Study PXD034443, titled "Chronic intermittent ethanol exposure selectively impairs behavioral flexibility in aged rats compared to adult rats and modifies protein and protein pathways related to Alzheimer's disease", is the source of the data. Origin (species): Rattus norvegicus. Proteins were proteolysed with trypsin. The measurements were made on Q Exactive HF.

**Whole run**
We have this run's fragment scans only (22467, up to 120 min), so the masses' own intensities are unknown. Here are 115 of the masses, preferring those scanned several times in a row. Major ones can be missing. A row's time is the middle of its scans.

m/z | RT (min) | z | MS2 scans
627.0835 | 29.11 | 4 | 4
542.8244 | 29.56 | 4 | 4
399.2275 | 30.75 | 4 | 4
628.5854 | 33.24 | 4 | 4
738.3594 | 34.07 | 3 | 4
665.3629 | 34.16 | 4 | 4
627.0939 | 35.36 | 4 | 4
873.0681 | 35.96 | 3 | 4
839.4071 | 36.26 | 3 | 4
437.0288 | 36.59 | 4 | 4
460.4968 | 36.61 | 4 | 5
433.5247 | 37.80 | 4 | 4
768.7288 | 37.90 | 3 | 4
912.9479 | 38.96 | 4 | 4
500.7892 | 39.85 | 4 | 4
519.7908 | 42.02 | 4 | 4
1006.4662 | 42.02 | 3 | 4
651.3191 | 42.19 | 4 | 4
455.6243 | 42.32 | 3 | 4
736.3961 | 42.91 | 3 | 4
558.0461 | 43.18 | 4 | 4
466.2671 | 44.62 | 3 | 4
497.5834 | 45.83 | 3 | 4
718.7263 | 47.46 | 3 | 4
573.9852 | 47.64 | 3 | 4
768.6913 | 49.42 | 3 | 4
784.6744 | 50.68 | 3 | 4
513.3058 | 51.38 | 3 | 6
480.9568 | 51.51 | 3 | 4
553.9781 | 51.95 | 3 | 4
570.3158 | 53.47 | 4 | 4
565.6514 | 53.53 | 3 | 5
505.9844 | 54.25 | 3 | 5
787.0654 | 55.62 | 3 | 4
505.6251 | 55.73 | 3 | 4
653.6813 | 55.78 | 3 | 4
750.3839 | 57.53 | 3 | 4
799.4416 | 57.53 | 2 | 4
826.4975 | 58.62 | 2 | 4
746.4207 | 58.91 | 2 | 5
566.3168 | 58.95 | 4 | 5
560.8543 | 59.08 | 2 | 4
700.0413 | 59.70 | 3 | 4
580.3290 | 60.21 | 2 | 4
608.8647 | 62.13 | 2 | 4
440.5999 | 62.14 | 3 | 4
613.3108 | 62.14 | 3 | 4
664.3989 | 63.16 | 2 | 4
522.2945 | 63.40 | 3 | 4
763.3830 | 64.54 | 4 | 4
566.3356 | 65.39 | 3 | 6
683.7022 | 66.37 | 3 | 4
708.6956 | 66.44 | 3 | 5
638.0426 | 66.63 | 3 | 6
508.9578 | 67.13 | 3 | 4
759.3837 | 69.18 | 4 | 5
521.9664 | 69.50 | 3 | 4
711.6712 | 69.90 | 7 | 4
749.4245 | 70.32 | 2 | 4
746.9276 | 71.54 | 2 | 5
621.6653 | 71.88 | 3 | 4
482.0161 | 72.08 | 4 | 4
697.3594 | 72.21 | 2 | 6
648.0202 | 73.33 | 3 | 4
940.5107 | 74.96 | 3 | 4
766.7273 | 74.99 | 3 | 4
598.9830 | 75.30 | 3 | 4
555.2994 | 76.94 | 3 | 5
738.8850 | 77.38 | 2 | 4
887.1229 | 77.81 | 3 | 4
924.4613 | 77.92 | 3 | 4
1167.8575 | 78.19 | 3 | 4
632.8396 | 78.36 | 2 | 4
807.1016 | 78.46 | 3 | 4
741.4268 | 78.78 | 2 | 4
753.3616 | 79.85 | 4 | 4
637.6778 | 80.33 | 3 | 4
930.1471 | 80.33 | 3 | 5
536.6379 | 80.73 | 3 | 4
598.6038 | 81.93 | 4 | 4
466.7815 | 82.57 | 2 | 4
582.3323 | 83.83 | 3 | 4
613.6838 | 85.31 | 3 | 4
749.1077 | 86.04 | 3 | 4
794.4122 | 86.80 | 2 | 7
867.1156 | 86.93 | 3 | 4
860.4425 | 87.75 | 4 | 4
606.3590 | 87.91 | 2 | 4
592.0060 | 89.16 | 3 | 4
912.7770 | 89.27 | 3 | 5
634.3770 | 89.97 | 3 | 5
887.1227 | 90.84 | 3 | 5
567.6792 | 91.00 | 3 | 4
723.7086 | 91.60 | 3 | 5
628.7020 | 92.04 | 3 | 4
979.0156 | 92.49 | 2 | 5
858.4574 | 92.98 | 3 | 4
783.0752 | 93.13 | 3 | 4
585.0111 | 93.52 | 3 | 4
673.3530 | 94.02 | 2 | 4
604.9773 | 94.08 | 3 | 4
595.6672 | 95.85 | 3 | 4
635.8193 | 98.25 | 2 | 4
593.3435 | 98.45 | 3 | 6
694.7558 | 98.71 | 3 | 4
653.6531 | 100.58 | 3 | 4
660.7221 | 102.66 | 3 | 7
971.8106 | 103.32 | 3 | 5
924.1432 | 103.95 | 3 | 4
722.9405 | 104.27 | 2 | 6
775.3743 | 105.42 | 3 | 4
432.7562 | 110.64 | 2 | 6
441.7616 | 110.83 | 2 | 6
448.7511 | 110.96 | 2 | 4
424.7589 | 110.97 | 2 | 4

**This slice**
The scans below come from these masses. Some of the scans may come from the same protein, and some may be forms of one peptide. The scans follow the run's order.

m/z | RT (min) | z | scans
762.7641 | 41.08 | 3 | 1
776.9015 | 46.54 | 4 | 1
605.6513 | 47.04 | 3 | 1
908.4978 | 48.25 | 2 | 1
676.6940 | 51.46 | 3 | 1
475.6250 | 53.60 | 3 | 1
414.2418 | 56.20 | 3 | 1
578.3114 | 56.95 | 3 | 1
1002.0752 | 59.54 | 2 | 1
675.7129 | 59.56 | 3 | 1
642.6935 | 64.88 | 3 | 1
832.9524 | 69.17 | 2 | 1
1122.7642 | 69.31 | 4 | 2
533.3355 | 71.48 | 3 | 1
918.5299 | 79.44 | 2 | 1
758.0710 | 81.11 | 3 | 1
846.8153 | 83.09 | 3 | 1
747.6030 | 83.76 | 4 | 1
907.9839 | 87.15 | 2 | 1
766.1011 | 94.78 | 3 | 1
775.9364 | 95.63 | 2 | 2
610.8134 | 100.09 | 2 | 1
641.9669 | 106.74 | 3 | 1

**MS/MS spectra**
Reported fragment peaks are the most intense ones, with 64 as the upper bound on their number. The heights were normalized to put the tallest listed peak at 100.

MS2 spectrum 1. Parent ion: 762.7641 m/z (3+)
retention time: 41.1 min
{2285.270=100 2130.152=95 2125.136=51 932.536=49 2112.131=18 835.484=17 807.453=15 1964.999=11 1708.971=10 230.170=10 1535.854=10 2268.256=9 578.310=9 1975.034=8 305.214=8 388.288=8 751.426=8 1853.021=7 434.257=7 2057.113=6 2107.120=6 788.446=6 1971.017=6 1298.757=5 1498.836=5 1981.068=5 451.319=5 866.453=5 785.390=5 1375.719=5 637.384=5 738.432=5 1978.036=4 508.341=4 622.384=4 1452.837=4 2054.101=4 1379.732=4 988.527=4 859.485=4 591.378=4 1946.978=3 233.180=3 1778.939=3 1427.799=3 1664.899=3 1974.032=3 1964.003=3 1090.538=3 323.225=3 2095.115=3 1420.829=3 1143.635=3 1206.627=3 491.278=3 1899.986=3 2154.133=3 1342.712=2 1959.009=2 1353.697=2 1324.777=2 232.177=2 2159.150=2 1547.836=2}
Assignments: 451.319 (y1 +K[TMTpro]) | 508.341 (y2 +G) | 622.384 (y3 +N) | 751.426 (y4 +E) | 866.453 (y5 +D) | 1298.757 (y6 +K[TMTpro]) | 1427.799 (y7 +E) | 1498.836 (y8 +A) | 1708.971 (y10 +PL) | 1853.021 (y12 +GS) | 434.257 (b1 +[TMTpro]-E) | 491.278 (b2 +G) | 578.310 (b3 +S) | 788.446 (b5 +PL) | 859.485 (b6 +A) | 988.527 (b7 +E) | 1420.829 (b8 +K[TMTpro]) | 1535.854 (b9 +D) | 1664.899 (b10 +E) | 1778.939 (b11 +N) | 1143.635 (precursor²⁺) | 305.214 (cleaved tag)
Best hit: [TMTpro]-EGSPLAEK[TMTpro]DENGK[TMTpro]
Confidence in the match: 0.99

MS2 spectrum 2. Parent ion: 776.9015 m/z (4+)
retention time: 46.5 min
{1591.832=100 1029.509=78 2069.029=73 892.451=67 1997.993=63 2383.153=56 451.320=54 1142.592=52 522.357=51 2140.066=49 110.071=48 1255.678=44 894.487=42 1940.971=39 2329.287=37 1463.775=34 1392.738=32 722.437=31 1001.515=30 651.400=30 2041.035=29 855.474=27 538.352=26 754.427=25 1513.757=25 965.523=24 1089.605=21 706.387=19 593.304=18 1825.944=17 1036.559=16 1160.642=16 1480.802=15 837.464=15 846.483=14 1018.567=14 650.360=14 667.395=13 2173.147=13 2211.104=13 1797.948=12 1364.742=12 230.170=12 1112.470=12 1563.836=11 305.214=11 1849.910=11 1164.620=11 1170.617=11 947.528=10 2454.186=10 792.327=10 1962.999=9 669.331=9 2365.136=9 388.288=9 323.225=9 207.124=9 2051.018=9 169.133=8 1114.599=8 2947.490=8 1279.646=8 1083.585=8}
Assignments: 451.320 (y1 +K[TMTpro]) | 522.357 (y2 +A) | 651.400 (y3 +E) | 722.437 (y4 +A) | 837.464 (y5 +D) | 894.487 (y6 +G) | 965.523 (y7 +A) | 1036.559 (y8 +A) | 1164.620 (y10 +GA) | 1279.646 (y11 +D) | 1513.757 (y13 +PH) | 1849.910 (y16 +HAQ) | 1962.999 (y17 +L) | 593.304 (b3 +[TMTpro]-GC[Carbamidomethyl]A) | 706.387 (b4 +L) | 892.451 (b6 +AD) | 1029.509 (b7 +H) | 1142.592 (b8 +L) | 1255.678 (b9 +L) | 1392.738 (b10 +H) | 1463.775 (b11 +A) | 1591.832 (b12 +Q) | 1825.944 (b14 +PH) | 1940.971 (b15 +D) | 1997.993 (b16 +G) | 2069.029 (b17 +A) | 2140.066 (b18 +A) | 2211.104 (b19 +A) | 2383.153 (b21 +GD) | 2454.186 (b22 +A) | 2051.018 (b17-H2O) | 2365.136 (b21-H2O) | 1001.515 (a7) | 1114.599 (a8) | 1364.742 (a10) | 1563.836 (a12) | 1797.948 (a14) | 2041.035 (a17) | 110.071 (imm H) | 305.214 (cleaved tag)
Best hit: [TMTpro]-GC[Carbamidomethyl]ALADHLLHAQPHDGAAAGDAEAK[TMTpro]
Confidence in the match: 0.99

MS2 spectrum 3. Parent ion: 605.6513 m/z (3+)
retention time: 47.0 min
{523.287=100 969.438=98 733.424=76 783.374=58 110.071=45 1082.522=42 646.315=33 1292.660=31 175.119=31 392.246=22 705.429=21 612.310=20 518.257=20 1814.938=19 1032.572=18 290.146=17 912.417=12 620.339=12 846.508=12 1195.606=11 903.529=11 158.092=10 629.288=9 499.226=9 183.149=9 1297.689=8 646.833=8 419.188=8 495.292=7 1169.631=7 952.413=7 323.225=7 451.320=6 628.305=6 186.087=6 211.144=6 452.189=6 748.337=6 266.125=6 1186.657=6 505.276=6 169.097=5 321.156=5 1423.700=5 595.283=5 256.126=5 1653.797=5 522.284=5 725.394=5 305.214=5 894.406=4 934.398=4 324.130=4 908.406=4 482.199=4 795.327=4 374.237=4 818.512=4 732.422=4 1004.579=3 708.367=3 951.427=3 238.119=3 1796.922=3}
Assignments: 175.119 (y1 +R) | 290.146 (y2 +D) | 419.188 (y3 +E) | 518.257 (y4 +V) | 646.315 (y5 +Q) | 783.374 (y6 +H) | 912.417 (y7 +E) | 969.438 (y8 +G) | 1082.522 (y9 +I) | 1195.606 (y10 +L) | 1292.660 (y11 +P) | 646.833 (y11²⁺) | 1423.700 (y12 +M) | 392.246 (b1 +[TMTpro]-S) | 523.287 (b2 +M) | 620.339 (b3 +P) | 733.424 (b4 +L) | 846.508 (b5 +I) | 903.529 (b6 +G) | 1032.572 (b7 +E) | 1169.631 (b8 +H) | 1297.689 (b9 +Q) | 158.092 (y1-NH3) | 628.305 (y5-H2O) | 629.288 (y5-NH3) | 894.406 (y7-H2O) | 951.427 (y8-H2O) | 952.413 (y8-NH3) | 505.276 (b2-H2O) | 495.292 (a2) | 705.429 (a4) | 818.512 (a5) | 1004.579 (a7) | 1814.938 (precursor) | 183.149 (internal PL-CO) | 211.144 (internal PL) | 266.125 (internal HQ) | 324.130 (internal GEH) | 452.189 (internal GEHQ) | 110.071 (imm H) | 305.214 (cleaved tag)
Best hit: [TMTpro]-SMPLIGEHQVEDR
Confidence in the match: 0.99

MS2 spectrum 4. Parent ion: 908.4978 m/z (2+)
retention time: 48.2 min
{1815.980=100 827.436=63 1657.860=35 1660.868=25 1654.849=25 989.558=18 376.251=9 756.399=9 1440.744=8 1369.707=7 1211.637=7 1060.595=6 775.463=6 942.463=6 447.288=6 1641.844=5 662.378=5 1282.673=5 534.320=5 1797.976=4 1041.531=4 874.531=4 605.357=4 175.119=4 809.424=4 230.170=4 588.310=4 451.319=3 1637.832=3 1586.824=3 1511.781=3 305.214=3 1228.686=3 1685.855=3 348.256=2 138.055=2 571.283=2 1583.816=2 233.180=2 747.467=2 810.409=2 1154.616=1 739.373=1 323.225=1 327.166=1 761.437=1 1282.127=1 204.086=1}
Assignments: 175.119 (y1 +R) | 588.310 (y6) | 756.399 (y8 +PA) | 827.436 (y9 +A) | 942.463 (y10 +D) | 1041.531 (y11 +V) | 1154.616 (y12 +L) | 1211.637 (y13 +G) | 1282.673 (y14 +A) | 1369.707 (y15 +S) | 1440.744 (y16 +A) | 376.251 (b1 +[TMTpro]-A) | 447.288 (b2 +A) | 534.320 (b3 +S) | 605.357 (b4 +A) | 662.378 (b5 +G) | 775.463 (b6 +L) | 874.531 (b7 +V) | 989.558 (b8 +D) | 1060.595 (b9 +A) | 1228.686 (b11 +PA) | 571.283 (y6-NH3) | 739.373 (y8-NH3) | 809.424 (y9-H2O) | 810.409 (y9-NH3) | 348.256 (a1) | 747.467 (a6) | 1815.980 (precursor) | 327.166 (internal APSA) | 305.214 (cleaved tag)
Best hit: [TMTpro]-AASAGLVDAPAPSAASR
Confidence in the match: 0.99

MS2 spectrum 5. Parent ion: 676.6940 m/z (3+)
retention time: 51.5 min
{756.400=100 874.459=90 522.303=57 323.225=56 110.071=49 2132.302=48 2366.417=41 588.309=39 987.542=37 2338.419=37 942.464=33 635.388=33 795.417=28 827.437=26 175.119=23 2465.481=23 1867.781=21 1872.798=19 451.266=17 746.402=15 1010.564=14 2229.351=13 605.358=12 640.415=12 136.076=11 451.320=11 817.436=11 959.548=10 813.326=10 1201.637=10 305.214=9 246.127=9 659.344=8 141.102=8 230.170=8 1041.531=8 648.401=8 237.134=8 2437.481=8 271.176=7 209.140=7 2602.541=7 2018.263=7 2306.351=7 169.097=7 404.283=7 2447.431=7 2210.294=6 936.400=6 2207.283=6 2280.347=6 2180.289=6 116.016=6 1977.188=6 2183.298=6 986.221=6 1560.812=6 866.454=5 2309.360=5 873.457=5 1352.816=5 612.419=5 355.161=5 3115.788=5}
Assignments: -
Best hit: unassigned

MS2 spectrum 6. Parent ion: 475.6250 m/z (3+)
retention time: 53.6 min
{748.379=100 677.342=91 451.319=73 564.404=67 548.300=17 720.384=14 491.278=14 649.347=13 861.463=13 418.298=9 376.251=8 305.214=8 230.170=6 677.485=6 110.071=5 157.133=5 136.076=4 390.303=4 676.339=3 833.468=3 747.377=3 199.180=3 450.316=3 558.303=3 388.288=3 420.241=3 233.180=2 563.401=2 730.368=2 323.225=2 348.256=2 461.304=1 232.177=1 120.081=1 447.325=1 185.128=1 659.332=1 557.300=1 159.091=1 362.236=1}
Assignments: 451.319 (y1 +K[TMTpro]) | 564.404 (y2 +L) | 677.485 (y3 +I) | 376.251 (b1 +[TMTpro]-A) | 491.278 (b2 +D) | 548.300 (b3 +G) | 677.342 (b4 +E) | 748.379 (b5 +A) | 861.463 (b6 +I) | 659.332 (b4-H2O) | 730.368 (b5-H2O) | 348.256 (a1) | 649.347 (a4) | 720.384 (a5) | 833.468 (a6) | 157.133 (internal AI-CO) | 185.128 (internal AI) | 305.214 (cleaved tag)
Best hit: [TMTpro]-ADGEAILK[TMTpro]
Confidence in the match: 0.99

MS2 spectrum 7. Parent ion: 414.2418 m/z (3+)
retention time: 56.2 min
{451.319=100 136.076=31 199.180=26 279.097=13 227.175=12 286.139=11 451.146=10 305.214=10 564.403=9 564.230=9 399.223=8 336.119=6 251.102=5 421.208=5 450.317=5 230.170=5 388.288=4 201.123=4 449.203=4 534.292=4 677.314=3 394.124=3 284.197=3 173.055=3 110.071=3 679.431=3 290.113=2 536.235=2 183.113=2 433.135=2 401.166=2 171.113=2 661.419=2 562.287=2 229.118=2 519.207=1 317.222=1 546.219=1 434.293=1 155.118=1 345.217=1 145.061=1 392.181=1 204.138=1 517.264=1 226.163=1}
Assignments: 451.319 (y1 +K[TMTpro]) | 226.163 (y1²⁺) | 564.403 (y2 +I) | 679.431 (y3 +D) | 227.175 (b2 +IL) | 284.197 (b3 +G) | 399.223 (b4 +D) | 562.287 (b5 +Y) | 677.314 (b6 +D) | 434.293 (y1-NH3) | 661.419 (y3-H2O) | 199.180 (a2) | 534.292 (a5) | 145.061 (internal GD-CO) | 171.113 (internal LG) | 173.055 (internal GD) | 201.123 (internal DI-CO) | 229.118 (internal DI) | 251.102 (internal DY-CO) | 279.097 (internal DY) | 286.139 (internal LGD) | 336.119 (internal GDY) | 392.181 (internal YDI) | 394.124 (internal DYD) | 449.203 (internal LGDY) | 451.146 (internal GDYD) | 136.076 (imm Y) | 305.214 (cleaved tag)
Best hit: ILGDYDIK[TMTpro]
Confidence in the match: 0.99

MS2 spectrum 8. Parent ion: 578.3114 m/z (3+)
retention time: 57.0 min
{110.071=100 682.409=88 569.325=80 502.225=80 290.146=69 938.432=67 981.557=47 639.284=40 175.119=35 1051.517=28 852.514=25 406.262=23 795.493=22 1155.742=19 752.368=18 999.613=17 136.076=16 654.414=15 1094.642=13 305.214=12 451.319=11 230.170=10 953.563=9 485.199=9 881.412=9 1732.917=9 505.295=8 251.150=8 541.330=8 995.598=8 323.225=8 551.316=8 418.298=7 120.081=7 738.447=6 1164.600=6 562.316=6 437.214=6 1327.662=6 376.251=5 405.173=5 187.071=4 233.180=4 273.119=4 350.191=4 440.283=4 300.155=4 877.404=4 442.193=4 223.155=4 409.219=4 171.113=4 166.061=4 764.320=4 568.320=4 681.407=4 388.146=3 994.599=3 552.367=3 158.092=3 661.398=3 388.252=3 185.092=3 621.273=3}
Assignments: 175.119 (y1 +R) | 290.146 (y2 +D) | 405.173 (y3 +D) | 502.225 (y4 +P) | 639.284 (y5 +H) | 752.368 (y6 +L) | 881.412 (y7 +E) | 938.432 (y8 +G) | 1051.517 (y9 +I) | 1164.600 (y10 +I) | 1327.662 (y11 +Y) | 406.262 (b1 +[TMTpro]-T) | 569.325 (b2 +Y) | 682.409 (b3 +I) | 795.493 (b4 +I) | 852.514 (b5 +G) | 981.557 (b6 +E) | 1094.642 (b7 +L) | 158.092 (y1-NH3) | 273.119 (y2-NH3) | 388.146 (y3-NH3) | 485.199 (y4-NH3) | 621.273 (y5-H2O) | 551.316 (b2-H2O) | 541.330 (a2) | 654.414 (a3) | 953.563 (a6) | 1732.917 (precursor) | 171.113 (internal IG) | 187.071 (internal GE) | 223.155 (internal LH-CO) | 251.150 (internal LH) | 300.155 (internal IGE) | 437.214 (internal GELH) | 110.071 (imm H) | 136.076 (imm Y) | 305.214 (cleaved tag)
Best hit: [TMTpro]-TYIIGELHPDDR
Confidence in the match: 0.99

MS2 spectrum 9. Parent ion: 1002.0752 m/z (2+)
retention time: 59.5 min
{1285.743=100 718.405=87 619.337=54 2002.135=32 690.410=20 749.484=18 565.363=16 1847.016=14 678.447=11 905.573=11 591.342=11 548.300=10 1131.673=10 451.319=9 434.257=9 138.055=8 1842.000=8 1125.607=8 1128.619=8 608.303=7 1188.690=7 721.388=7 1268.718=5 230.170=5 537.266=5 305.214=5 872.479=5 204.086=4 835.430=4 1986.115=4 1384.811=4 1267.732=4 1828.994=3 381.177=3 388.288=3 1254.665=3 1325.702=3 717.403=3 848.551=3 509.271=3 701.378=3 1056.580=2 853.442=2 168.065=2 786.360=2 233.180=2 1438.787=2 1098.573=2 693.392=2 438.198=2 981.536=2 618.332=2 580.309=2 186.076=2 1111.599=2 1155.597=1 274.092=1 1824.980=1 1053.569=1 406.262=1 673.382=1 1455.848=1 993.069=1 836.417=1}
Assignments: 451.319 (y1 +K[TMTpro]) | 565.363 (y2 +N) | 678.447 (y3 +I) | 749.484 (y4 +A) | 848.551 (y5 +V) | 905.573 (y6 +G) | 1131.673 (y8 +PE) | 1188.690 (y9 +G) | 1285.743 (y10 +P) | 1384.811 (y11 +V) | 1455.848 (y12 +A) | 434.257 (b1 +[TMTpro]-E) | 548.300 (b2 +N) | 619.337 (b3 +A) | 718.405 (b4 +V) | 872.479 (b6 +PG) | 1098.573 (b8 +PE) | 1155.597 (b9 +G) | 1254.665 (b10 +V) | 1325.702 (b11 +A) | 1438.787 (b12 +I) | 1267.732 (y10-H2O) | 1268.718 (y10-NH3) | 701.378 (b4-NH3) | 406.262 (a1) | 591.342 (a3) | 690.410 (a4) | 993.069 (precursor-H2O²⁺) | 381.177 (internal PGPE) | 438.198 (internal PGPEG) | 537.266 (internal PGPEGV) | 305.214 (cleaved tag)
Best hit: [TMTpro]-ENAVPGPEGVAINK[TMTpro]
Confidence in the match: 0.99

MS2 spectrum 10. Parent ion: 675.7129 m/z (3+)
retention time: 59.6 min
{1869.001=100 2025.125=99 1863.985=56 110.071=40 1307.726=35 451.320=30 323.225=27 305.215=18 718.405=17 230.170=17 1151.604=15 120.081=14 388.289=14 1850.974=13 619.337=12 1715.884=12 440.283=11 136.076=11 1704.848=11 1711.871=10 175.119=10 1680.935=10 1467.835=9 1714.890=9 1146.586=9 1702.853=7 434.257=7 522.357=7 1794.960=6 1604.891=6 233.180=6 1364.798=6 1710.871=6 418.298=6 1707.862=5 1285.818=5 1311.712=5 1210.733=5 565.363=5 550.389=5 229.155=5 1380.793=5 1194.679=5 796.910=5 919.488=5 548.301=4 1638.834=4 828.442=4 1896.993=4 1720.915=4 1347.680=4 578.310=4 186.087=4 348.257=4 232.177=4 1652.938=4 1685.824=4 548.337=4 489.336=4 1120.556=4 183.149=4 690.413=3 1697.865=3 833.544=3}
Against scan 9, the neutral mass is about 21.98 Da heavier. Recurring here: scan 9's b1, b2, b3, b4, y1 and y2. Shifted by that mass: that scan's b8 to 1120.556, b11 to 1347.680, y10 to 1307.726.
Assignments: 451.320 (y1 +K[TMTpro]) | 565.363 (y2 +N) | 1307.726 (y10) | 434.257 (b1 +[TMTpro]-E) | 548.301 (b2 +N) | 619.337 (b3 +A) | 718.405 (b4 +V) | 1120.556 (b8) | 1347.680 (b11 +GVA) | 548.337 (y2-NH3) | 690.413 (a4) | 2025.125 (precursor) | 305.215 (cleaved tag)
Best hit: [TMTpro]-ENAVPGPEGVAINK[TMTpro] with a sodium ion in place of a proton (+21.982 Da) (unlocalised)
Confidence in the match: 0.90

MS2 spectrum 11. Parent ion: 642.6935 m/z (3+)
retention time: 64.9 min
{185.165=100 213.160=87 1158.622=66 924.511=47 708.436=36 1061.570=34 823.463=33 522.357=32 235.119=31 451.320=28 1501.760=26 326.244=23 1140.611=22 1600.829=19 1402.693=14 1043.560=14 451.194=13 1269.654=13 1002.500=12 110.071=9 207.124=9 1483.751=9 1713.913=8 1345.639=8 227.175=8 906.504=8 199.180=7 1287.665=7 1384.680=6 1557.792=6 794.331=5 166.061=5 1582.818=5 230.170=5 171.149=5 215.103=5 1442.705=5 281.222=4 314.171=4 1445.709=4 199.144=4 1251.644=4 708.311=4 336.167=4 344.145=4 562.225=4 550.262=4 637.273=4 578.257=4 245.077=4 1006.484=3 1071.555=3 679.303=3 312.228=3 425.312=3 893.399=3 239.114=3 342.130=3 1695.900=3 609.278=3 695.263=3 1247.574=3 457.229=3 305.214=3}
Assignments: 451.320 (y1 +K[TMTpro]) | 522.357 (y2 +A) | 708.436 (y3 +W) | 823.463 (y4 +D) | 924.511 (y5 +T) | 1061.570 (y6 +H) | 1158.622 (y7 +P) | 1287.665 (y8 +E) | 1402.693 (y9 +D) | 1501.760 (y10 +V) | 1600.829 (y11 +V) | 1713.913 (y12 +L) | 213.160 (b2 +VL) | 326.244 (b3 +L) | 425.312 (b4 +V) | 906.504 (y5-H2O) | 1043.560 (y6-H2O) | 1140.611 (y7-H2O) | 1269.654 (y8-H2O) | 1384.680 (y9-H2O) | 1483.751 (y10-H2O) | 1582.818 (y11-H2O) | 1695.900 (y12-H2O) | 185.165 (a2) | 171.149 (internal VV-CO) | 199.144 (internal VV) | 199.180 (internal LL-CO) | 207.124 (internal PH-CO) | 215.103 (internal VD) | 227.175 (internal LL) | 235.119 (internal PH) | 239.114 (internal HT) | 245.077 (internal DE) | 312.228 (internal LVV) | 314.171 (internal VVD) | 336.167 (internal PHT) | 342.130 (internal DEP) | 344.145 (internal VDE) | 451.194 (internal PHTD) | 637.273 (internal PHTDW) | 708.311 (internal PHTDWA) | 110.071 (imm H) | 305.214 (cleaved tag)
Best hit: VLLVVDEPHTDWAK[TMTpro]
Confidence in the match: 0.99

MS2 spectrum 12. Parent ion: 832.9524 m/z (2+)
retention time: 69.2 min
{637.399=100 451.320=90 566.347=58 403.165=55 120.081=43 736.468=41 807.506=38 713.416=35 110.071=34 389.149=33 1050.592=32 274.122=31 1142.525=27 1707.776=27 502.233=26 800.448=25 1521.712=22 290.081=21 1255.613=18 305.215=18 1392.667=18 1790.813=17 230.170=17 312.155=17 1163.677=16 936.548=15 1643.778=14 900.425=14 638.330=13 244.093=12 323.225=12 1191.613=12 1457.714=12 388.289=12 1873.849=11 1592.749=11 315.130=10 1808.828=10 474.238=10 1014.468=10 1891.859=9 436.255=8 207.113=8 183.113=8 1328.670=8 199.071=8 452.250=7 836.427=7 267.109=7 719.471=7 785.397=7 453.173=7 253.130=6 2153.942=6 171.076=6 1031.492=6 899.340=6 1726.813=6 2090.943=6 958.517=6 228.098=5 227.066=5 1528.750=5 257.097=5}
Assignments: 451.320 (y1 +K[TMTpro]) | 637.399 (y2 +W) | 736.468 (y3 +V) | 807.506 (y4 +A) | 936.548 (y5 +E) | 1050.592 (y6 +N) | 1163.677 (y7 +I) | 274.122 (b2 +IC[Carbamidomethyl]) | 403.165 (b3 +E) | 502.233 (b4 +V) | 474.238 (a4) | 315.130 (internal NEA) | 389.149 (internal C[Carbamidomethyl]EV) | 305.215 (cleaved tag)
Best hit: IC[Carbamidomethyl]EVINEAVWK[TMTpro]
Confidence in the match: 0.99

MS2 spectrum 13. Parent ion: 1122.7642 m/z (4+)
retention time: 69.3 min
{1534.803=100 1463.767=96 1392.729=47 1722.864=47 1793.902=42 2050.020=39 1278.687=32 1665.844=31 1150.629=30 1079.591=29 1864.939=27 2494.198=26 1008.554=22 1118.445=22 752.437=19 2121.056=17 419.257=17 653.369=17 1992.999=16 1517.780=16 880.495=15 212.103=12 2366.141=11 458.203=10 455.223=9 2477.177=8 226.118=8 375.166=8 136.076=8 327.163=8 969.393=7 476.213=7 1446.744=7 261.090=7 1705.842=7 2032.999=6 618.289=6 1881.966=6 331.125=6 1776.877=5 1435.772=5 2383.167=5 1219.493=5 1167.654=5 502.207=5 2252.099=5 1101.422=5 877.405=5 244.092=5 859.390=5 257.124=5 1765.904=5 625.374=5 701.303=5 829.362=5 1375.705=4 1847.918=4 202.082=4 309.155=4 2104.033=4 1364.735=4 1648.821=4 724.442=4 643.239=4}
Assignments: 643.239 (y5) | 1118.445 (y9) | 1219.493 (y10 +T) | 419.257 (b1 +[TMTpro]-N) | 653.369 (b3 +PH) | 752.437 (b4 +V) | 880.495 (b5 +Q) | 1008.554 (b6 +Q) | 1079.591 (b7 +A) | 1150.629 (b8 +A) | 1278.687 (b9 +Q) | 1392.729 (b10 +N) | 1463.767 (b11 +A) | 1534.803 (b12 +A) | 1665.844 (b13 +M) | 1722.864 (b14 +G) | 1793.902 (b15 +A) | 1864.939 (b16 +A) | 1992.999 (b17 +Q) | 2050.020 (b18 +G) | 2121.056 (b19 +A) | 2252.099 (b20 +M) | 2366.141 (b21 +N) | 2494.198 (b22 +Q) | 261.090 (y2-H2O) | 1101.422 (y9-NH3) | 1375.705 (b10-NH3) | 1446.744 (b11-NH3) | 1517.780 (b12-NH3) | 1648.821 (b13-NH3) | 1705.842 (b14-NH3) | 1776.877 (b15-NH3) | 1847.918 (b16-NH3) | 2032.999 (b18-NH3) | 2104.033 (b19-NH3) | 2477.177 (b22-NH3) | 625.374 (a3) | 724.442 (a4) | 1364.735 (a10) | 1435.772 (a11) | 1765.904 (a15) | 202.082 (internal SN) | 212.103 (internal PN) | 226.118 (internal QP) | 244.092 (internal NE) | 257.124 (internal QQ) | 331.125 (internal SNE) | 375.166 (internal PNY) | 455.223 (internal QPQT) | 476.213 (internal TPNY) | 618.289 (internal PQTQY) | 136.076 (imm Y)
Best hit: [TMTpro]-NPHVQQAAQNAAMGAAQGAMNQPQTQYSATPNYTYSNEM
Confidence in the match: 0.99

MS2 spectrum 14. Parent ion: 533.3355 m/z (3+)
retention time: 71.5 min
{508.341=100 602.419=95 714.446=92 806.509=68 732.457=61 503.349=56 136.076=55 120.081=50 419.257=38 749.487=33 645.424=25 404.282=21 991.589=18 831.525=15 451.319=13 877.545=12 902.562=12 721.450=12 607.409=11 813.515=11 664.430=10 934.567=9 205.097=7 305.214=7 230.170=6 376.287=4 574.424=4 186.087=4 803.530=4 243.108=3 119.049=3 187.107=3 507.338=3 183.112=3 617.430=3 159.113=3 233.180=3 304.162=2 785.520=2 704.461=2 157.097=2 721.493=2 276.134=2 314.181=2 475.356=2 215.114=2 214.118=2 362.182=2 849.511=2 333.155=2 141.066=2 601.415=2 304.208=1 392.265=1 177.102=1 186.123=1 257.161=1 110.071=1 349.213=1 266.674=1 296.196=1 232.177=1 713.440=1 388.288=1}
Assignments: 451.319 (y1 +K[TMTpro]) | 508.341 (y2 +G) | 607.409 (y3 +V) | 304.208 (y3²⁺) | 664.430 (y4 +G) | 721.450 (y5 +G) | 849.511 (y7 +GA) | 404.282 (b1 +[TMTpro]-V) | 503.349 (b2 +V) | 602.419 (b3 +V) | 749.487 (b4 +F) | 806.509 (b5 +G) | 877.545 (b6 +A) | 934.567 (b7 +G) | 991.589 (b8 +G) | 376.287 (a1) | 475.356 (a2) | 574.424 (a3) | 721.493 (a4) | 157.097 (internal GV) | 177.102 (internal FG-CO) | 186.087 (internal GAG) | 205.097 (internal FG) | 214.118 (internal GGV) | 243.108 (internal GAGG) | 276.134 (internal FGA) | 304.162 (internal VFG) | 333.155 (internal FGAG) | 120.081 (imm F) | 305.214 (cleaved tag)
Best hit: [TMTpro]-VVVFGAGGVGK[TMTpro]
Confidence in the match: 0.99

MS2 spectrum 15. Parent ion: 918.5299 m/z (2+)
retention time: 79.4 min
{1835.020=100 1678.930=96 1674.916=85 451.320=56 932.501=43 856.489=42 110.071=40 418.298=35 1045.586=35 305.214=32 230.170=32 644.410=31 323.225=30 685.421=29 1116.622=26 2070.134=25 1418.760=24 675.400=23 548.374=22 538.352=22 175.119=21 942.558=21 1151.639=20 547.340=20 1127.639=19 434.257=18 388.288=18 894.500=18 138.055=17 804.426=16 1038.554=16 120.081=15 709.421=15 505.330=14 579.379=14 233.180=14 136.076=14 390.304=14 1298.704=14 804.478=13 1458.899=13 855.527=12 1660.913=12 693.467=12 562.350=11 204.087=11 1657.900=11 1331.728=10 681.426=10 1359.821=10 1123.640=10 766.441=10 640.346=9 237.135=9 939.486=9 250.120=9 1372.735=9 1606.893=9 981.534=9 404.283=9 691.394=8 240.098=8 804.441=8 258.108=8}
Assignments: 451.320 (y1 +K[TMTpro]) | 538.352 (y2 +S) | 685.421 (y3 +F) | 855.527 (y5 +GI) | 942.558 (y6 +S) | 1127.639 (y8 +GQ) | 1331.728 (y10 +GF) | 1418.760 (y11 +S) | 418.298 (b1 +[TMTpro]-L) | 505.330 (b2 +S) | 562.350 (b3 +G) | 709.421 (b4 +F) | 766.441 (b5 +G) | 894.500 (b6 +Q) | 981.534 (b7 +S) | 1038.554 (b8 +G) | 1151.639 (b9 +I) | 1298.704 (b10 +F) | 390.304 (a1) | 681.426 (a4) | 1123.640 (a9) | 120.081 (imm F) | 305.214 (cleaved tag)
Best hit: [TMTpro]-LSGFGQSGIFSK[TMTpro]
Confidence in the match: 0.99

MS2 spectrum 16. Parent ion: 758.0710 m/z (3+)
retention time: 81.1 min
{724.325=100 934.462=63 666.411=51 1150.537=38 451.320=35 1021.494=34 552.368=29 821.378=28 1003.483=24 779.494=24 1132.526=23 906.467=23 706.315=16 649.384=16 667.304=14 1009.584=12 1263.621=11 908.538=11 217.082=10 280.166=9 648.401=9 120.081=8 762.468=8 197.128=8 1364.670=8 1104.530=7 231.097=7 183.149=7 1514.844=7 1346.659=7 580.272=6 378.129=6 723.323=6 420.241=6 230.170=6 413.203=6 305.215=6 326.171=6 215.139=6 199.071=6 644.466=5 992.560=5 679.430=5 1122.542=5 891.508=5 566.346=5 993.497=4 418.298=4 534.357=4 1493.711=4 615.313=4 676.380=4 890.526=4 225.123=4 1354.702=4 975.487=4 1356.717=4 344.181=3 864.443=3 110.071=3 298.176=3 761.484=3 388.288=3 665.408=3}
Assignments: 451.320 (y1 +K[TMTpro]) | 552.368 (y2 +T) | 666.411 (y3 +N) | 779.494 (y4 +L) | 908.538 (y5 +E) | 1009.584 (y6 +T) | 420.241 (b1 +[TMTpro]-D) | 580.272 (b2 +C[Carbamidomethyl]) | 667.304 (b3 +S) | 724.325 (b4 +G) | 821.378 (b5 +P) | 934.462 (b6 +L) | 1021.494 (b7 +S) | 1150.537 (b8 +E) | 1263.621 (b9 +L) | 1364.670 (b10 +T) | 1493.711 (b11 +E) | 534.357 (y2-H2O) | 648.401 (y3-H2O) | 649.384 (y3-NH3) | 761.484 (y4-H2O) | 762.468 (y4-NH3) | 890.526 (y5-H2O) | 891.508 (y5-NH3) | 992.560 (y6-NH3) | 706.315 (b4-H2O) | 1003.483 (b7-H2O) | 1132.526 (b8-H2O) | 1346.659 (b10-H2O) | 906.467 (a6) | 993.497 (a7) | 1122.542 (a8) | 197.128 (internal LT-H2O) | 199.071 (internal SE-H2O) | 215.139 (internal LT) | 217.082 (internal SE) | 231.097 (internal TE) | 280.166 (internal PLS-H2O) | 298.176 (internal PLS) | 326.171 (internal ELT-H2O) | 344.181 (internal ELT) | 305.215 (cleaved tag)
Best hit: [TMTpro]-DC[Carbamidomethyl]SGPLSELTELNTK[TMTpro]
Confidence in the match: 0.99

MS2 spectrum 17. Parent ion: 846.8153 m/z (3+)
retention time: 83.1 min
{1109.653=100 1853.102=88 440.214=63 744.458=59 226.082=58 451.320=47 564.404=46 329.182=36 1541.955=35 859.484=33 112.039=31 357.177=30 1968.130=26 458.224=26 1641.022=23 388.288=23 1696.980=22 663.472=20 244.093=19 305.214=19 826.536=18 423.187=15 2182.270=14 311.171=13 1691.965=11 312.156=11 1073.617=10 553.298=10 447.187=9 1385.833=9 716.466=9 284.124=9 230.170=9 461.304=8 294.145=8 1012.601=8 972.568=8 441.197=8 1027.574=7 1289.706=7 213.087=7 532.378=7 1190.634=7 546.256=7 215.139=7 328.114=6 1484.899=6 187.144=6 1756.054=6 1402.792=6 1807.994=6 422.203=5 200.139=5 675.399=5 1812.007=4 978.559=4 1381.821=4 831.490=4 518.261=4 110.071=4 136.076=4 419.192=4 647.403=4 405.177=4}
Assignments: 451.320 (y1 +K[TMTpro]) | 564.404 (y2 +I) | 663.472 (y3 +V) | 826.536 (y4 +Y) | 1012.601 (y6 +GE) | 1109.653 (y7 +P) | 1541.955 (y8 +K[TMTpro]) | 1641.022 (y9 +V) | 1756.054 (y10 +D) | 1853.102 (y11 +P) | 1968.130 (y12 +D) | 2182.270 (y14 +TI) | 244.093 (b2 +[Acetyl]-SN) | 357.177 (b3 +I) | 458.224 (b4 +T) | 226.082 (b2-H2O) | 440.214 (b4-H2O) | 441.197 (b4-NH3) | 553.298 (b5-H2O) | 329.182 (a3) | 187.144 (internal IT-CO) | 213.087 (internal DP) | 215.139 (internal IT) | 284.124 (internal PGE) | 312.156 (internal PDV) | 328.114 (internal DPD) | 447.187 (internal PGEY) | 532.378 (internal VK[TMTpro]) | 546.256 (internal PGEYV) | 647.403 (internal DVK[TMTpro]) | 744.458 (internal PDVK[TMTpro]) | 136.076 (imm Y) | 305.214 (cleaved tag)
Best hit: [Acetyl]-SNITIDPDVK[TMTpro]PGEYVIK[TMTpro]
Confidence in the match: 0.99

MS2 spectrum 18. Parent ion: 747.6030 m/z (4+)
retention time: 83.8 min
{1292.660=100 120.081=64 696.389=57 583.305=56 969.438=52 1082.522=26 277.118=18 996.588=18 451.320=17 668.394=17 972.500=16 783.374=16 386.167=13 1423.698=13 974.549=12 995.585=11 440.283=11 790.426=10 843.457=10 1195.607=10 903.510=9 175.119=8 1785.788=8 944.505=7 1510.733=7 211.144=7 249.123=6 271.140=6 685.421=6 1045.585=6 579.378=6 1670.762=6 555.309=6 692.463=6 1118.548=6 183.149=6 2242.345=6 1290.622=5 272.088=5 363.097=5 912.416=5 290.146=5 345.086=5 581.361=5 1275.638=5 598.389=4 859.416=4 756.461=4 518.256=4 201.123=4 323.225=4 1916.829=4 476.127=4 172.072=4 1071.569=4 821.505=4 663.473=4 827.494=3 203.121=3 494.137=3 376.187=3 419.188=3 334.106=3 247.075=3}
Compared with scan 3, the neutral mass is about 1172.45 Da heavier. The peaks in common include scan 3's y4, y6, y7, y8, y9, y10, y11 and y12.
Assignments: 175.119 (y1 +R) | 290.146 (y2 +D) | 419.188 (y3 +E) | 518.256 (y4 +V) | 783.374 (y6 +HQ) | 912.416 (y7 +E) | 969.438 (y8 +G) | 1082.522 (y9 +I) | 1195.607 (y10 +L) | 1292.660 (y11 +P) | 1423.698 (y12 +M) | 1510.733 (y13 +S) | 1670.762 (y14 +C[Carbamidomethyl]) | 1785.788 (y15 +D) | 1916.829 (y16 +M) | 583.305 (b2 +[TMTpro]-DY) | 696.389 (b3 +I) | 843.457 (b4 +F) | 972.500 (b5 +E) | 1071.569 (b6 +V) | 1275.638 (y11-NH3) | 555.309 (a2) | 668.394 (a3) | 944.505 (a5) | 183.149 (internal PL-CO) | 211.144 (internal PL) | 247.075 (internal MD) | 249.123 (internal FE-CO) | 277.118 (internal FE) | 345.086 (internal DC[Carbamidomethyl]S-H2O) | 363.097 (internal DC[Carbamidomethyl]S) | 376.187 (internal FEV) | 494.137 (internal MDC[Carbamidomethyl]S) | 120.081 (imm F)
Best hit: [TMTpro]-DYIFEVMDC[Carbamidomethyl]SMPLIGEHQVEDR
Confidence in the match: 0.99

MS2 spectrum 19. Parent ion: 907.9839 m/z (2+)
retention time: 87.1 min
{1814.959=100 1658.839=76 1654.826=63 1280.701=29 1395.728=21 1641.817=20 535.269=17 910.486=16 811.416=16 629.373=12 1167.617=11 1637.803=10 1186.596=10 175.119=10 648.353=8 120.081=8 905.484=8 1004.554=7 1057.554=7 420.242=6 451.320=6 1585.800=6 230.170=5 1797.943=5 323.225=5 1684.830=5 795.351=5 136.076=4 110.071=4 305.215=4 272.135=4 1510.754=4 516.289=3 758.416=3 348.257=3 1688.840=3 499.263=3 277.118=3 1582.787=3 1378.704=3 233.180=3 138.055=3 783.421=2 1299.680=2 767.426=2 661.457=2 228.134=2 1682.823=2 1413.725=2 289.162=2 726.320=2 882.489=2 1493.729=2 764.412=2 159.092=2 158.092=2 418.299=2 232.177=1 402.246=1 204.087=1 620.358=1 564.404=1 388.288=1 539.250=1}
Assignments: 175.119 (y1 +R) | 289.162 (y2 +N) | 402.246 (y3 +I) | 516.289 (y4 +N) | 629.373 (y5 +I) | 758.416 (y6 +E) | 905.484 (y7 +F) | 1004.554 (y8 +V) | 1167.617 (y9 +Y) | 1280.701 (y10 +I) | 1395.728 (y11 +D) | 420.242 (b1 +[TMTpro]-D) | 535.269 (b2 +D) | 648.353 (b3 +I) | 811.416 (b4 +Y) | 910.486 (b5 +V) | 1057.554 (b6 +F) | 1186.596 (b7 +E) | 1299.680 (b8 +I) | 1413.725 (b9 +N) | 158.092 (y1-NH3) | 272.135 (y2-NH3) | 499.263 (y4-NH3) | 1378.704 (y11-NH3) | 620.358 (a3) | 783.421 (a4) | 882.489 (a5) | 1814.959 (precursor) | 539.250 (internal YVFE) | 120.081 (imm F) | 136.076 (imm Y) | 305.215 (cleaved tag)
Best hit: [TMTpro]-DDIYVFEININR
Confidence in the match: 0.99

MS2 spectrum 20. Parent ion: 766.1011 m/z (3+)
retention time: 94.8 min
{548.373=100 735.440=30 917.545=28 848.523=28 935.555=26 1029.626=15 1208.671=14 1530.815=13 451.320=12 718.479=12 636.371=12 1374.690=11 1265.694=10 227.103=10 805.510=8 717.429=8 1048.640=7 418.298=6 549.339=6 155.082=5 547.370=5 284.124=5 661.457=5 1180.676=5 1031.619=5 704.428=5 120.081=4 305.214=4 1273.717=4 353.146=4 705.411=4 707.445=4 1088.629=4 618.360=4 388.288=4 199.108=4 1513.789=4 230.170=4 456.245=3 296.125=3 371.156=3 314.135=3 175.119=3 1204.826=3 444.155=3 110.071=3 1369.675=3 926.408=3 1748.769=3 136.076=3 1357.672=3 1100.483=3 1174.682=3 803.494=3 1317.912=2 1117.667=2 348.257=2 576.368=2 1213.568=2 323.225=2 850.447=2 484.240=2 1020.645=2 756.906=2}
Assignments: 451.320 (y1 +K[TMTpro]) | 548.373 (y2 +P) | 661.457 (y3 +L) | 718.479 (y4 +G) | 805.510 (y5 +S) | 1088.629 (y8 +GPE) | 418.298 (b1 +[TMTpro]-L) | 549.339 (b2 +M) | 636.371 (b3 +S) | 735.440 (b4 +V) | 848.523 (b5 +L) | 935.555 (b6 +S) | 1048.640 (b7 +L) | 1208.671 (b8 +C[Carbamidomethyl]) | 1265.694 (b9 +G) | 618.360 (b3-H2O) | 717.429 (b4-H2O) | 917.545 (b6-H2O) | 707.445 (a4) | 1020.645 (a7) | 1180.676 (a8) | 155.082 (internal GP) | 199.108 (internal PE-CO) | 227.103 (internal PE) | 284.124 (internal GPE) | 296.125 (internal PES-H2O) | 314.135 (internal PES) | 371.156 (internal GPES) | 444.155 (internal C[Carbamidomethyl]GPE) | 484.240 (internal PESGL) | 305.214 (cleaved tag)
Best hit: [TMTpro]-LMSVLSLC[Carbamidomethyl]GPESGLPK[TMTpro]
Confidence in the match: 0.99

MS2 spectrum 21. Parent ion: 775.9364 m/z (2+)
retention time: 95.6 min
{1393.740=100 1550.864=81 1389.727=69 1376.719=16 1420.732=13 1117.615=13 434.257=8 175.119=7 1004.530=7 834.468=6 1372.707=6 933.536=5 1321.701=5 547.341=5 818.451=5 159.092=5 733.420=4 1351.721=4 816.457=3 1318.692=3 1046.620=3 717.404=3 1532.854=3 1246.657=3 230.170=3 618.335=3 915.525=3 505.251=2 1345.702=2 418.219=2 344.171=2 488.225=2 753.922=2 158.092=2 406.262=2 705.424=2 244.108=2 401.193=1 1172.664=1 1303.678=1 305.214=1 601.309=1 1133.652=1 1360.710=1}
Assignments: 175.119 (y1 +R) | 418.219 (y3 +GW) | 505.251 (y4 +S) | 618.335 (y5 +L) | 717.404 (y6 +V) | 818.451 (y7 +T) | 1004.530 (y8 +W) | 1117.615 (y9 +L) | 434.257 (b1 +[TMTpro]-E) | 547.341 (b2 +L) | 733.420 (b3 +W) | 834.468 (b4 +T) | 933.536 (b5 +V) | 1046.620 (b6 +L) | 1133.652 (b7 +S) | 158.092 (y1-NH3) | 344.171 (y2-NH3) | 401.193 (y3-NH3) | 488.225 (y4-NH3) | 601.309 (y5-NH3) | 816.457 (b4-H2O) | 915.525 (b5-H2O) | 1172.664 (b8-H2O) | 406.262 (a1) | 705.424 (a3) | 1550.864 (precursor) | 159.092 (imm W) | 305.214 (cleaved tag)
Best hit: [TMTpro]-ELWTVLSGWR
Confidence in the match: 0.99

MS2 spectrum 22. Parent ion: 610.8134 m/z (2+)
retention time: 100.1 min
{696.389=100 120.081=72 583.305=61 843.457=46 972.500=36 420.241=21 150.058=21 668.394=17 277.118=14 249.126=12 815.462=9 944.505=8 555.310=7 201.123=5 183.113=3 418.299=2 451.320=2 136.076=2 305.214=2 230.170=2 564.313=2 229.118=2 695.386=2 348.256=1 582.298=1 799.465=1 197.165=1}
Relative to scan 18, this peptide measures about 1766.77 Da lighter. The peaks in common include that scan's b2, b3, b4 and b5. Moved by the same mass: that scan's y16 to 150.058 (y1 here).
Assignments: 150.058 (y1 +M) | 249.126 (y2 +V) | 420.241 (b1 +[TMTpro]-D) | 583.305 (b2 +Y) | 696.389 (b3 +I) | 843.457 (b4 +F) | 972.500 (b5 +E) | 555.310 (a2) | 668.394 (a3) | 815.462 (a4) | 944.505 (a5) | 201.123 (internal EV-CO) | 229.118 (internal EV) | 277.118 (internal FE) | 120.081 (imm F) | 136.076 (imm Y) | 305.214 (cleaved tag)
Best hit: [TMTpro]-DYIFEVM
Confidence in the match: 0.99

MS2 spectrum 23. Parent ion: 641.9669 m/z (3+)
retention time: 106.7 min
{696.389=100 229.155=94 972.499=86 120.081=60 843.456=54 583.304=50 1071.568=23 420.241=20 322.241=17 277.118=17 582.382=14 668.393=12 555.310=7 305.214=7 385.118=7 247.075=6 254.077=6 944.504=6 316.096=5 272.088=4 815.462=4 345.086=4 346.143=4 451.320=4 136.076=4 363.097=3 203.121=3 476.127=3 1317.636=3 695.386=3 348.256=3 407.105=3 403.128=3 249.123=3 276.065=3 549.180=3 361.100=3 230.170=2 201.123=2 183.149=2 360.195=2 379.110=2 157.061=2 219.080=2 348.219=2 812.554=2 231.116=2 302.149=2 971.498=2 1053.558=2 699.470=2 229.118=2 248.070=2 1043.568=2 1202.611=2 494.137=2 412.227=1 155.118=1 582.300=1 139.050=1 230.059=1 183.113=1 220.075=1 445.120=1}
Compared with scan 22, the neutral mass is about 703.27 Da heavier. Recurring here: that scan's b1, b2, b3, b4 and b5.
Assignments: 229.155 (y2 +PL) | 360.195 (y3 +M) | 420.241 (b1 +[TMTpro]-D) | 583.304 (b2 +Y) | 696.389 (b3 +I) | 843.456 (b4 +F) | 972.499 (b5 +E) | 1071.568 (b6 +V) | 1202.611 (b7 +M) | 1317.636 (b8 +D) | 1053.558 (b6-H2O) | 555.310 (a2) | 668.393 (a3) | 815.462 (a4) | 944.504 (a5) | 1043.568 (a6) | 201.123 (internal EV-CO) | 203.121 (internal VM-CO) | 219.080 (internal SM) | 220.075 (internal C[Carbamidomethyl]S-CO) | 229.118 (internal EV) | 230.059 (internal C[Carbamidomethyl]S-H2O) | 231.116 (internal VM) | 247.075 (internal MD) | 248.070 (internal C[Carbamidomethyl]S) | 249.123 (internal FE-CO) | 276.065 (internal DC[Carbamidomethyl]) | 277.118 (internal FE) | 345.086 (internal DC[Carbamidomethyl]S-H2O) | 346.143 (internal VMD) | 361.100 (internal C[Carbamidomethyl]SM-H2O) | 363.097 (internal DC[Carbamidomethyl]S) | 379.110 (internal C[Carbamidomethyl]SM) | 407.105 (internal MDC[Carbamidomethyl]) | 494.137 (internal MDC[Carbamidomethyl]S) | 120.081 (imm F) | 136.076 (imm Y) | 305.214 (cleaved tag)
Best hit: [TMTpro]-DYIFEVMDC[Carbamidomethyl]SMPL
Confidence in the match: 0.99

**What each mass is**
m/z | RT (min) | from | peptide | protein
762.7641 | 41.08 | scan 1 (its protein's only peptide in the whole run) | [TMTpro]-EGSPLAEK[TMTpro]DENGK[TMTpro] | Ttll1 (rests on one peptide)
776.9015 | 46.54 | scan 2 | [TMTpro]-GC[Carbamidomethyl]ALADHLLHAQPHDGAAAGDAEAK[TMTpro] | Tpp2
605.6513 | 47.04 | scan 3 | [TMTpro]-SMPLIGEHQVEDR | Syn2
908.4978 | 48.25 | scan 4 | [TMTpro]-AASAGLVDAPAPSAASR | Syn2
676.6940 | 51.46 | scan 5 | unlabelled | -
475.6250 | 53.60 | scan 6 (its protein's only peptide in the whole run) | [TMTpro]-ADGEAILK[TMTpro] | Sms (rests on one peptide)
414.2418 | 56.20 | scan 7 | ILGDYDIK[TMTpro] | Syn2
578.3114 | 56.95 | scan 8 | [TMTpro]-TYIIGELHPDDR | Cyb5a
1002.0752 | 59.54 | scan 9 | [TMTpro]-ENAVPGPEGVAINK[TMTpro] | Tsc22d1
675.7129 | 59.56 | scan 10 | [TMTpro]-ENAVPGPEGVAINK[TMTpro], carrying a sodium ion in place of a proton (+21.982 Da) at an undetermined site | Tsc22d1
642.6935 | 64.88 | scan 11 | VLLVVDEPHTDWAK[TMTpro] | Syn2
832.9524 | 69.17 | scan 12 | IC[Carbamidomethyl]EVINEAVWK[TMTpro] | Tpp2
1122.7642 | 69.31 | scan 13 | [TMTpro]-NPHVQQAAQNAAMGAAQGAMNQPQTQYSATPNYTYSNEM | a variant or close relative of Scamp5
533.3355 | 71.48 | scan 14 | [TMTpro]-VVVFGAGGVGK[TMTpro] | Diras1
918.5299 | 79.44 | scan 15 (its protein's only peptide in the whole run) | [TMTpro]-LSGFGQSGIFSK[TMTpro] | Amacr (rests on one peptide)
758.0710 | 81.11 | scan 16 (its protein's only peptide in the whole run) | [TMTpro]-DC[Carbamidomethyl]SGPLSELTELNTK[TMTpro] | Bnip1 (rests on one peptide)
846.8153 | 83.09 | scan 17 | [Acetyl]-SNITIDPDVK[TMTpro]PGEYVIK[TMTpro] | Fryl
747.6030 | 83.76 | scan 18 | [TMTpro]-DYIFEVMDC[Carbamidomethyl]SMPLIGEHQVEDR | Syn2
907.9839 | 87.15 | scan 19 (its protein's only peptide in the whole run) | [TMTpro]-DDIYVFEININR | Usp15 (rests on one peptide)
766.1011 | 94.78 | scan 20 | [TMTpro]-LMSVLSLC[Carbamidomethyl]GPESGLPK[TMTpro] | Fryl
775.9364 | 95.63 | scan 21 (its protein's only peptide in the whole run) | [TMTpro]-ELWTVLSGWR | Sri (rests on one peptide)
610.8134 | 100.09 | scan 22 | [TMTpro]-DYIFEVM | Syn2
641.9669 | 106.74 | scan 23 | [TMTpro]-DYIFEVMDC[Carbamidomethyl]SMPL | Syn2

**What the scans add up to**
- Scans 2 and 12: 2 peptides of Tripeptidyl-peptidase 2 (Tpp2, Q64560). These scans cover residues 341-351 and 1128-1152 of its 1249 residues.
- Scans 3, 4, 7, 11, 18, 22 and 23: 7 peptides of Synapsin-2 (Syn2, Q63537). These scans cover residues 96-112, 116-129, 136-143 and 383-404 of its 586 residues.
- Scans 17 and 20: 2 peptides of FRY like transcription coactivator (Fryl, D3ZQY4). These scans cover residues 100-116 and 2474-2489 of its 3118 residues.